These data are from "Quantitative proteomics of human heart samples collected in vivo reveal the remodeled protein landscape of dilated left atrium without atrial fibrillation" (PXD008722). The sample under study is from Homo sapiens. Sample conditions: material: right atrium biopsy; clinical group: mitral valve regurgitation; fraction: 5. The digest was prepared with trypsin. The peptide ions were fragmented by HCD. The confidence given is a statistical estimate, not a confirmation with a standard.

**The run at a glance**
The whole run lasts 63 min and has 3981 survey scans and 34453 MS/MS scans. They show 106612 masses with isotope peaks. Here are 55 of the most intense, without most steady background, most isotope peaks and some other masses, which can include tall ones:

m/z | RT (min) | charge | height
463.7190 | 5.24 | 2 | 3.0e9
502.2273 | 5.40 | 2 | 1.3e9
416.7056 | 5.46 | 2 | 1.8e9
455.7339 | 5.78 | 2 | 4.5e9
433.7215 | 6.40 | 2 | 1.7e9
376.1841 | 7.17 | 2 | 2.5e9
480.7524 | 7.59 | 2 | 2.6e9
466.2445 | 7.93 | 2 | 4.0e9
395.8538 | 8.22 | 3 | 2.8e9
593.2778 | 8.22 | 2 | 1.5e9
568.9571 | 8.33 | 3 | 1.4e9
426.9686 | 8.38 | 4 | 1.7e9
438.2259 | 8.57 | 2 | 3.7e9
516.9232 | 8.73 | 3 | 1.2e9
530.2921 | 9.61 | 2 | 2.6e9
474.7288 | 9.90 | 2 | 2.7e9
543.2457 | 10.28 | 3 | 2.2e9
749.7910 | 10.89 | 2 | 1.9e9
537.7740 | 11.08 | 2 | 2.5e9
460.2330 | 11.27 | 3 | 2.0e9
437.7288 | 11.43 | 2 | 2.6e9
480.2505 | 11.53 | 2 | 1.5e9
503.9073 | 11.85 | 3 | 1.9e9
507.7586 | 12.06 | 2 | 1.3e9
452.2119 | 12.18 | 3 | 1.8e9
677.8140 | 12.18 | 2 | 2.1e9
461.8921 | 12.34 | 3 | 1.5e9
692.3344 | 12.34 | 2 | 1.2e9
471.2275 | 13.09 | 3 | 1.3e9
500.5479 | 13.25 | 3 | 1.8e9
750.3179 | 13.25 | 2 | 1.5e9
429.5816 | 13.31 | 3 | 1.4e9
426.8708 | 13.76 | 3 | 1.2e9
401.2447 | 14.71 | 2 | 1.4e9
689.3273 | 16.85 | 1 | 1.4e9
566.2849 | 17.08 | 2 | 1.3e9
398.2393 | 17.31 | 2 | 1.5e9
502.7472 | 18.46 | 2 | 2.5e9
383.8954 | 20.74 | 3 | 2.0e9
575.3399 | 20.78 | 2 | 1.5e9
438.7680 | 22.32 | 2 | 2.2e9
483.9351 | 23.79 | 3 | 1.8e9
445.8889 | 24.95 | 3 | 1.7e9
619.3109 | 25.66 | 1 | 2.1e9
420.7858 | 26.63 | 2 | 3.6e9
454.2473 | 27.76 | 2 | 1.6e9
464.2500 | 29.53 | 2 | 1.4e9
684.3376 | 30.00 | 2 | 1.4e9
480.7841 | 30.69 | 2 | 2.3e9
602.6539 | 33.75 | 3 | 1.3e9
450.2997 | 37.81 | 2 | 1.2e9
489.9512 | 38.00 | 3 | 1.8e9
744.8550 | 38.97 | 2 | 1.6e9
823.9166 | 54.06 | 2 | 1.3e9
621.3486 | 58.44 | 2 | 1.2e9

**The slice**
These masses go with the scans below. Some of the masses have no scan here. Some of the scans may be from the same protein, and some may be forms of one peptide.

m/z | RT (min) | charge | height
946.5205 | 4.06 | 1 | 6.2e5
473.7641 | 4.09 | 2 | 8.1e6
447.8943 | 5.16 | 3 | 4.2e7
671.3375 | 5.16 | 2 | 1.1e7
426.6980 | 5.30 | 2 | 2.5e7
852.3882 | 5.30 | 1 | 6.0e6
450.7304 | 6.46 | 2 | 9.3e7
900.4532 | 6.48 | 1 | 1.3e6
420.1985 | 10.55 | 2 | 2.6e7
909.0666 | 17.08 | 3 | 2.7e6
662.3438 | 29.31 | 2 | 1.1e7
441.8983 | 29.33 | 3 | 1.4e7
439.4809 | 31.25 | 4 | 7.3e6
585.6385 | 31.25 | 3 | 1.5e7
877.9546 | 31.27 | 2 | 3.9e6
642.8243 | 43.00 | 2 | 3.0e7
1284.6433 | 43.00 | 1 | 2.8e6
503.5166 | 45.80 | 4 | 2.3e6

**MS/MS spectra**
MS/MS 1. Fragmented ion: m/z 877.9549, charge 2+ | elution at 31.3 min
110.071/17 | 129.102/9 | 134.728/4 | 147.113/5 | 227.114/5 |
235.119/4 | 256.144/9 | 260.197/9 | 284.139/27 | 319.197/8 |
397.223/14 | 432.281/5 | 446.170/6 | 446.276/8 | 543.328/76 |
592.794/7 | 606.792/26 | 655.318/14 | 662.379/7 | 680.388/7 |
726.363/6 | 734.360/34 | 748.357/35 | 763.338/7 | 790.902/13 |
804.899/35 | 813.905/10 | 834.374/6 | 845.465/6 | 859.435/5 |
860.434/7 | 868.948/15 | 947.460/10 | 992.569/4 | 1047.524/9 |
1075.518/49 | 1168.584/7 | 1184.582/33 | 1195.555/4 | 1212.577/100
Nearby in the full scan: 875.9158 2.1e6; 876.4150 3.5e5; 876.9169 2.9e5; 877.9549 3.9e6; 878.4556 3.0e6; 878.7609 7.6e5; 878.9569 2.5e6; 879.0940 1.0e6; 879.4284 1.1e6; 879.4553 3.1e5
Fragment assignments:
imm(H) 110.071
y(1)-H2O 129.102
y(1) 147.113
b(2)-NH3 227.114
int(HP) 235.119
int(PW-CO) 256.144
y(2) 260.197
int(PW) 284.139
int(PWL) 397.223
y(3) 446.276
y(4) 543.328
b(11)++ 606.792
b(12)++ 655.318
y(5) 680.388
b(13)++ 748.357
b(7) 763.338
b(14)++ 804.899
b(8) 834.374
parent-H2O++ 868.948
b(9) 947.460
y(8) 992.569
a(10) 1047.524
b(10) 1075.518
a(11) 1184.582
b(11)-NH3 1195.555
b(11) 1212.577
Likeliest peptide: SRMTASEALQHPWLK
Match confidence: 99%
Source protein: Titin (TTN, Q8WZ42)

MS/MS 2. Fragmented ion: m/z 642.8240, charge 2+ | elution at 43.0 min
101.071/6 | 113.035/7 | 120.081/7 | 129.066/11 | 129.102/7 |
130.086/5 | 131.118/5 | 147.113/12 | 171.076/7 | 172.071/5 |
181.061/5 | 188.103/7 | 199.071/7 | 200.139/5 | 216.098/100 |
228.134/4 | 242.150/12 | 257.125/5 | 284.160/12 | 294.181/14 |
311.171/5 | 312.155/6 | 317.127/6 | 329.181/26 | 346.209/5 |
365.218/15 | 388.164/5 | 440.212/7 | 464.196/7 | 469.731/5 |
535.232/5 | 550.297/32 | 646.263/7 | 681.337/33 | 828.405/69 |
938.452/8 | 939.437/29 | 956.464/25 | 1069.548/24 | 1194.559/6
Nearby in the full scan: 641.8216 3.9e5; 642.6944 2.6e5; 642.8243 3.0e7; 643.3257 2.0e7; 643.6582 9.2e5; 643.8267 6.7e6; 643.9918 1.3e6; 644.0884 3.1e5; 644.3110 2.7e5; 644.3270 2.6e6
Fragment assignments:
imm(Q) 101.071
imm(F) 120.081
y(1)-H2O 129.102
y(1)-NH3 130.086
y(1) 147.113
a(2) 188.103
b(2)-NH3 199.071
int(NL-CO) 200.139
b(2) 216.098
int(NL) 228.134
int(LQ) 242.150
int(GQA) 257.125
y(2) 294.181
b(3)-H2O 311.171
b(3)-NH3 312.155
int(MGQ) 317.127
b(3) 329.181
y(3) 365.218
int(MGQA) 388.164
b(4)-NH3 440.212
int(QFMG) 464.196
y(5) 550.297
y(6) 681.337
y(7) 828.405
y(8)-NH3 939.437
y(8) 956.464
y(9) 1069.548
Likeliest peptide: TNLQFMGQAFK
Match confidence: 99%
Source protein: Titin (TTN, Q8WZ42)

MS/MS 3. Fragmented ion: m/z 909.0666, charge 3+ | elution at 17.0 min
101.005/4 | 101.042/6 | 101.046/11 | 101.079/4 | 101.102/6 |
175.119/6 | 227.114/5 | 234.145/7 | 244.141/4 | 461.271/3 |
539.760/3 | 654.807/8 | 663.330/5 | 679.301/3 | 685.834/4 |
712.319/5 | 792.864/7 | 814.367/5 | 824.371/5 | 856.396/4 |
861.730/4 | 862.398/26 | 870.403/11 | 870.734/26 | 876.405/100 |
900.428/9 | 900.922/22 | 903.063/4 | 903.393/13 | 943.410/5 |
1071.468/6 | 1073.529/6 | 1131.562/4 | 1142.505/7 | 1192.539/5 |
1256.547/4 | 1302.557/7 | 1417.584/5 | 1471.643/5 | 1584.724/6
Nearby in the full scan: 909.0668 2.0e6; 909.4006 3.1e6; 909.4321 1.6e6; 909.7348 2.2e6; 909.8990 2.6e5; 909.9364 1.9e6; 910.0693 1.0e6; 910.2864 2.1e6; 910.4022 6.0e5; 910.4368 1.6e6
Fragment assignments:
y(1) 175.119
b(2)-NH3 227.114
b(2) 244.141
y(8)++ 539.760
y(10)++ 654.807
y(11)-H3PO4++ 663.330
y(11)++ 712.319
parent-H3PO4+++ 876.405
parent-H2O+++ 903.063
parent-NH3+++ 903.393
y(20)-H3PO4++ 1192.539
b(11) 1302.557
b(12) 1417.584
Likeliest peptide: SRPQPAEEYEDDTERRS(+79.97)PTPER
Match confidence: 40%
Lower-ranked matches: SRPQPAEEYEDDTERRSPT(+79.97)PER - 10%
The doubt is over which residue is modified.
Source protein: Titin (TTN, Q8WZ42), if the peptide is right

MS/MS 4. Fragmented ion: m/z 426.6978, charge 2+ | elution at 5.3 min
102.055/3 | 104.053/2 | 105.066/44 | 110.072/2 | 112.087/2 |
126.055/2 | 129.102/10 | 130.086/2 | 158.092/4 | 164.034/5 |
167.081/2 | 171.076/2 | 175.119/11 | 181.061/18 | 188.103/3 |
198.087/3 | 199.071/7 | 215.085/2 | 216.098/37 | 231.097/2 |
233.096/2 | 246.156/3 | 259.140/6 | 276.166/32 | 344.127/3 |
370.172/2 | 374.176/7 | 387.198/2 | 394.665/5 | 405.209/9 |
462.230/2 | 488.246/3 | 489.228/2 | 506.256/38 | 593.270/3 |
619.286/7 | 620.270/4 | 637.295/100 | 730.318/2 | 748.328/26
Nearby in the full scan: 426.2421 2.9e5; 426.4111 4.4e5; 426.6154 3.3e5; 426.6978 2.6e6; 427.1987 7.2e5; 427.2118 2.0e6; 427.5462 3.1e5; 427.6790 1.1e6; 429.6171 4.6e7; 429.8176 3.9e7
Fragment assignments:
imm(E) 102.055
imm(M) 104.053
imm(R-NH3) 112.087
y(1)-NH3 158.092
y(1) 175.119
a(2) 188.103
b(2)-H2O 198.087
b(2)-NH3 199.071
int(MT-H2O) 215.085
b(2) 216.098
int(TE) 231.097
int(MT) 233.096
y(2)-NH3 259.140
y(2) 276.166
y(6)-H2O++ 374.176
y(3)-H2O 387.198
y(3) 405.209
y(4)-H2O 488.246
y(4)-NH3 489.228
y(4) 506.256
y(5)-H2O 619.286
y(5)-NH3 620.270
y(5) 637.295
y(6)-NH3 748.328
Likeliest peptide: SQMTETR
Match confidence: 99%
Source protein: Titin (TTN, Q8WZ42)

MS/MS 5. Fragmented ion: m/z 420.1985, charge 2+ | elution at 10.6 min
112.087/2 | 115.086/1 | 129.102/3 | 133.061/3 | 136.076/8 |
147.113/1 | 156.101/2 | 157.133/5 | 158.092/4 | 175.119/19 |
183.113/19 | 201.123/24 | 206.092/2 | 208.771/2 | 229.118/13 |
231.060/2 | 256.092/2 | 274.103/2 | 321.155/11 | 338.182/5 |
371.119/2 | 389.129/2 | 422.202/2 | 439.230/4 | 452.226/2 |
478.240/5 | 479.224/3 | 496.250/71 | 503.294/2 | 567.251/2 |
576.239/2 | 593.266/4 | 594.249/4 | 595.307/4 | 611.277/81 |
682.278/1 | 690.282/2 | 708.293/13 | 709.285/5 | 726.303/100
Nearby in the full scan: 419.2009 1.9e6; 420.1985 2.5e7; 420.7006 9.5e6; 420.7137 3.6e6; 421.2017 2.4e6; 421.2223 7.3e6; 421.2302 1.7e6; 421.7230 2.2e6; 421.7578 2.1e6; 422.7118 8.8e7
Fragment assignments:
imm(R-NH3) 112.087
imm(Y) 136.076
y(1)-NH3 158.092
y(1) 175.119
a(2) 201.123
b(2) 229.118
int(DD) 231.060
int(DGT-H2O) 256.092
int(DGT) 274.103
y(2)-NH3 321.155
y(2) 338.182
int(DDGT) 389.129
y(3)-NH3 422.202
y(3) 439.230
y(4)-H2O 478.240
y(4)-NH3 479.224
y(4) 496.250
y(5)-H2O 593.266
y(5)-NH3 594.249
y(5) 611.277
y(6)-H2O 708.293
y(6) 726.303
Likeliest peptide: LDDGTYR
Match confidence: 99%
Source protein: Titin (TTN, Q8WZ42)

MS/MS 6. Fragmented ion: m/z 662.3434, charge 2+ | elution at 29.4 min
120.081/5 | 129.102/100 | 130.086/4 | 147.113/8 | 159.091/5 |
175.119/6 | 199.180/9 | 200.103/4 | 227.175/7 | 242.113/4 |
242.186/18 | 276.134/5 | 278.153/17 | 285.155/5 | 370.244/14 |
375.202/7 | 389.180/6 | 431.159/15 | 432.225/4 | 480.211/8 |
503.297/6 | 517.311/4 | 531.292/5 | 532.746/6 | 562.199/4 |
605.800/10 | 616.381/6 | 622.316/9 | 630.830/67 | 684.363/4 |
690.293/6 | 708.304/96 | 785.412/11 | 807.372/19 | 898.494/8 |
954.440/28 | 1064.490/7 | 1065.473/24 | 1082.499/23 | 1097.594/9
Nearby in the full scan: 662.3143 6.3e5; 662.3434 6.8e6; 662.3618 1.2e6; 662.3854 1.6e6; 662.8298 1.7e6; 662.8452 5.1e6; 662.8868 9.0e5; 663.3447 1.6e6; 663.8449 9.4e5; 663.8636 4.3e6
Fragment assignments:
imm(F) 120.081
y(1)-H2O 129.102
y(1)-NH3 130.086
y(1) 147.113
b(2) 242.186
int(QF) 276.134
y(2) 278.153
b(3) 370.244
int(QFV) 375.202
int(PMSD) 431.159
y(4) 480.211
int(KQFV) 503.297
b(4) 517.311
y(9)-H2O++ 532.746
int(PMSDM) 562.199
y(10)++ 605.800
b(5) 616.381
y(6)-H2O 690.293
y(6) 708.304
y(7) 807.372
y(8) 954.440
y(9)-H2O 1064.490
y(9)-NH3 1065.473
y(9) 1082.499
Likeliest peptide: IKQFVPMSDMK
Match confidence: 99%
Source protein: Titin (TTN, Q8WZ42)
Likely also present: ILAQITGTEHLK/2 at m/z 662.39, with b(2) 227.175, y(6) 684.363, y(7) 785.412, y(8) 898.494, y(10) 1097.594

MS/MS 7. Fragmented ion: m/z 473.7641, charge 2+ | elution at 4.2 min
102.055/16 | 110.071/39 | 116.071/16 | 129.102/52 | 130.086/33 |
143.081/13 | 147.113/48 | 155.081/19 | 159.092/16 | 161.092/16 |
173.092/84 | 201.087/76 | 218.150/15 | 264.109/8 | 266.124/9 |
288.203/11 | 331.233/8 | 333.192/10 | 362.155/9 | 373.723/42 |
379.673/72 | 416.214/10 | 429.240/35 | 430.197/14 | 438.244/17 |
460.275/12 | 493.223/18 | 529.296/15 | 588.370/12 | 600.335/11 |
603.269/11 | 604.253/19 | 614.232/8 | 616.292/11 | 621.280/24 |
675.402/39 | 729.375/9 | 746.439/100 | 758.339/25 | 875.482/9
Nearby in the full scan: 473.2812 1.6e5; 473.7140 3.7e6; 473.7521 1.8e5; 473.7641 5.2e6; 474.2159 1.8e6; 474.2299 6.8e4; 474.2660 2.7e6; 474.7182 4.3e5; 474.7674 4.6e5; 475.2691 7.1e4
Fragment assignments:
imm(E) 102.055
y(1)-H2O 129.102
y(1)-NH3 130.086
y(1) 147.113
a(2) 173.092
b(2) 201.087
y(2) 218.150
y(3) 331.233
y(7)++ 373.723
int(EASK) 416.214
y(8)-H2O++ 429.240
y(8)++ 438.244
y(4) 460.275
y(5) 588.370
b(6) 616.292
y(6) 675.402
b(7) 729.375
y(7) 746.439
y(8) 875.482
Likeliest peptide: AEASKEIAK
Match confidence: 99%
Source protein: Titin (TTN, Q8WZ42)
Likely also present: STHQC(+57.02)WK/2 at m/z 473.71, with y(2) 333.192, y(3) 493.223, b(5) 614.232, y(4) 621.280, y(5) 758.339

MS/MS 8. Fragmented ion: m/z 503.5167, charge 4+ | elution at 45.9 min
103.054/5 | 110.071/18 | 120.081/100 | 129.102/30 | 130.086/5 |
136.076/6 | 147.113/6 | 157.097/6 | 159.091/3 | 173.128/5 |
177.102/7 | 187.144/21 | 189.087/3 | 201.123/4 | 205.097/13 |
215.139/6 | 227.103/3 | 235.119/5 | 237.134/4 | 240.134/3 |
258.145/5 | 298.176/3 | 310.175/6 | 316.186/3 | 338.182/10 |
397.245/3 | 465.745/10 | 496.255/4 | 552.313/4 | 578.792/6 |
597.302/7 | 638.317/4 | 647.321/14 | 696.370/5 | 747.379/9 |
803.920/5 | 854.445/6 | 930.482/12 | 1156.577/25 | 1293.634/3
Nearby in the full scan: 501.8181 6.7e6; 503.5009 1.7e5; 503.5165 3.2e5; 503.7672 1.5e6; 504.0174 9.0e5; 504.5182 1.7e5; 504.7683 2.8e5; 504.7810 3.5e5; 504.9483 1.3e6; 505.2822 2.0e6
Fragment assignments:
imm(H) 110.071
imm(F) 120.081
y(1)-H2O 129.102
y(1)-NH3 130.086
imm(Y) 136.076
y(1) 147.113
int(GV) 157.097
imm(W) 159.091
int(VT-CO) 173.128
a(2) 177.102
int(TI-CO) 187.144
int(VT) 201.123
b(2) 205.097
int(TI) 215.139
int(PE) 227.103
int(HP) 235.119
int(VH) 237.134
int(GVT-H2O) 240.134
int(GVT) 258.145
int(TIT-H2O) 298.176
y(2) 310.175
int(TIT) 316.186
int(TVH) 338.182
y(7)++ 465.745
y(3) 496.255
y(9)++ 578.792
y(4) 597.302
y(10)-H2O++ 638.317
y(10)++ 647.321
y(5) 696.370
y(12)++ 747.379
y(13)++ 803.920
y(14)++ 854.445
y(7) 930.482
y(9) 1156.577
y(10) 1293.634
Likeliest peptide: FGVTITVHPEPHVTWYK
Match confidence: 99%
Source protein: Titin (TTN, Q8WZ42)

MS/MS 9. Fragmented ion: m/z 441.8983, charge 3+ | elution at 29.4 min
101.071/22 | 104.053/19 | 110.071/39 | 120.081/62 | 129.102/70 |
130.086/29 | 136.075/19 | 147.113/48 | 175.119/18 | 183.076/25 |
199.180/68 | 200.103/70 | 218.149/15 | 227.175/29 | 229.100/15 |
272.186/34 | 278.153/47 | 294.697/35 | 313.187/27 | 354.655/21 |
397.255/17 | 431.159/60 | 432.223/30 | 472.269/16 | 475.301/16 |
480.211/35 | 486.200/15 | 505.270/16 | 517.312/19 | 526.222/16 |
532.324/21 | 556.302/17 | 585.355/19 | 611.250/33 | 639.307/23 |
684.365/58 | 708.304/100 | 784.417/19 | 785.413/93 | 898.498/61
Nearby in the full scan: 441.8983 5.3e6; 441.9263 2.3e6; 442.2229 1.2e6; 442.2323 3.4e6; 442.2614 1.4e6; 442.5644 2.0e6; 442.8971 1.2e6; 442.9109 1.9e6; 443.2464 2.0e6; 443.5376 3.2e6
The same neutral mass as scan 6, in a different charge state and at about the same time. Recurring here: scan 6's b(4), y(1), y(2), y(4) and y(6).
Fragment assignments:
imm(Q) 101.071
imm(M) 104.053
imm(F) 120.081
y(1)-H2O 129.102
y(1)-NH3 130.086
y(1) 147.113
y(2) 278.153
y(6)++ 354.655
int(PMSD) 431.159
y(4) 480.211
b(4) 517.312
y(5) 611.250
y(6) 708.304
Likeliest peptide: IKQFVPMSDMK
Match confidence: 99%
Source protein: Titin (TTN, Q8WZ42)
Likely also present: ILAQITGTEHLK/3 at m/z 441.93, with b(2) 227.175, y(3) 397.255, y(6) 684.365, y(7) 785.413, y(8) 898.498

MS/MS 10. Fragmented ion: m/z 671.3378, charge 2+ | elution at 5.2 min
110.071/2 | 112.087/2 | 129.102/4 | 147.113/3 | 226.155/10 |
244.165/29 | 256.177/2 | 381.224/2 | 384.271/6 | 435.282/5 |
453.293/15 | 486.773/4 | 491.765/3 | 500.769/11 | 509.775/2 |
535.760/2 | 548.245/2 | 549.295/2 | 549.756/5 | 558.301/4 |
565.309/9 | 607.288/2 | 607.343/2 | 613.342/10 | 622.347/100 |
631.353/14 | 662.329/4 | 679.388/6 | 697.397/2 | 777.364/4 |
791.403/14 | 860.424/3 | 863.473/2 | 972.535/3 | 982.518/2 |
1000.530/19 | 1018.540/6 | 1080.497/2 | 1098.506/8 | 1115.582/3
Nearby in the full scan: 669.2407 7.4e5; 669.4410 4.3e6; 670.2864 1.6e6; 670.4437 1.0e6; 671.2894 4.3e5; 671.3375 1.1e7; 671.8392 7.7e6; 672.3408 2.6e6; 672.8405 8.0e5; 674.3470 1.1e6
Fragment assignments:
imm(H) 110.071
imm(R-NH3) 112.087
y(1)-H2O 129.102
y(1) 147.113
y(2)-H2O 226.155
y(2) 244.165
b(2) 256.177
y(3) 381.224
b(3) 384.271
b(4)-H3PO4 453.293
b(9)-H3PO4++ 500.769
int(PEPSH) 548.245
b(10)-H3PO4++ 549.295
b(9)++ 549.756
y(5) 565.309
parent-H3PO4++ 622.347
parent-H2O++ 662.329
b(6)-H3PO4 679.388
b(6) 777.364
y(7) 791.403
y(8)-H3PO4 860.424
b(8)-H3PO4 863.473
b(9)-H3PO4 1000.530
b(9)-H2O 1080.497
b(9) 1098.506
Likeliest peptide: RVKS(+79.97)PEPSHPK
Match confidence: 99%
Source protein: Titin (TTN, Q8WZ42)

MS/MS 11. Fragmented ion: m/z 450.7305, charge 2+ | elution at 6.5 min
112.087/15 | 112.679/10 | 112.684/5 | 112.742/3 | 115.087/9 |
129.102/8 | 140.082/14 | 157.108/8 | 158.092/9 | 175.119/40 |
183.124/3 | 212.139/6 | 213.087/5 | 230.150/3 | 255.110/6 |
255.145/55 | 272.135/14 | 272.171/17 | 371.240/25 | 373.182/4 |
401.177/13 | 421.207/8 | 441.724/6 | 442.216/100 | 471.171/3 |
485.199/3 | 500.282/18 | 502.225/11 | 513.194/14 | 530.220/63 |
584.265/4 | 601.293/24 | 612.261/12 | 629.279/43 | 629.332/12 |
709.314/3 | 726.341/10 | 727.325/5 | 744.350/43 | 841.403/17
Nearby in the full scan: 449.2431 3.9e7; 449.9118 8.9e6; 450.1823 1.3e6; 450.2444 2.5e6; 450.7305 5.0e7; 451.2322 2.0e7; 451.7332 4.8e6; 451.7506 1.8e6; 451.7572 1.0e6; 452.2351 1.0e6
Fragment assignments:
imm(R-NH3) 112.087
y(1)-H2O 157.108
y(1)-NH3 158.092
y(1) 175.119
b(2)-NH3 255.110
y(2)-NH3 255.145
b(2) 272.135
y(2) 272.171
y(3) 371.240
a(3) 373.182
b(3) 401.177
parent-H2O++ 441.724
parent-NH3++ 442.216
y(4) 500.282
a(4) 502.225
b(4)-NH3 513.194
b(4) 530.220
b(5)-NH3 612.261
b(6)-NH3 709.314
b(6) 726.341
y(6)-NH3 727.325
y(6) 744.350
Likeliest peptide: RDEEVPR
Match confidence: 99%
Source protein: Titin (TTN, Q8WZ42)

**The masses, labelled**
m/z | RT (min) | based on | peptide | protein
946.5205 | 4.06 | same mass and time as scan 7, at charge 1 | AEASKEIAK | TTN
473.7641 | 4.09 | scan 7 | AEASKEIAK | TTN
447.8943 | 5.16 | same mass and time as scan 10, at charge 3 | RVKS(+79.97)PEPSHPK | TTN
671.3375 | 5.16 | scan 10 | RVKS(+79.97)PEPSHPK | TTN
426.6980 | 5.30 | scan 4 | SQMTETR | TTN
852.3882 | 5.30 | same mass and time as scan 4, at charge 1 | SQMTETR | TTN
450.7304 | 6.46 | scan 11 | RDEEVPR | TTN
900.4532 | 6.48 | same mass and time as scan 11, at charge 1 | RDEEVPR | TTN
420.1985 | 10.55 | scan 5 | LDDGTYR | TTN
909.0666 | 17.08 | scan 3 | SRPQPAEEYEDDTERRS(+79.97)PTPER (only a guess) | TTN, if the peptide is right
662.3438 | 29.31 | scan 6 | IKQFVPMSDMK | TTN
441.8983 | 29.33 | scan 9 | IKQFVPMSDMK | TTN
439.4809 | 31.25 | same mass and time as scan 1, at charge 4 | SRMTASEALQHPWLK | TTN
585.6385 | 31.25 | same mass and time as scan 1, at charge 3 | SRMTASEALQHPWLK | TTN
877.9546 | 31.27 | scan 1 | SRMTASEALQHPWLK | TTN
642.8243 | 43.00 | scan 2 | TNLQFMGQAFK | TTN
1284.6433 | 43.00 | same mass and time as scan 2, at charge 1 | TNLQFMGQAFK | TTN
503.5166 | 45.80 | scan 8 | FGVTITVHPEPHVTWYK | TTN

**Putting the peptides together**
- Scans 1, 2, 4, 5, 6, 7, 8, 9, 10 and 11: 9 peptides of Titin (TTN, Q8WZ42). These scans cover residues 32419-32433, 32561-32567, 32636-32652, 32918-32928, 33403-33409, 33443-33449, 33611-33621, 33653-33661 and 33729-33739 of its 34350 residues. Scan 3 may belong here too.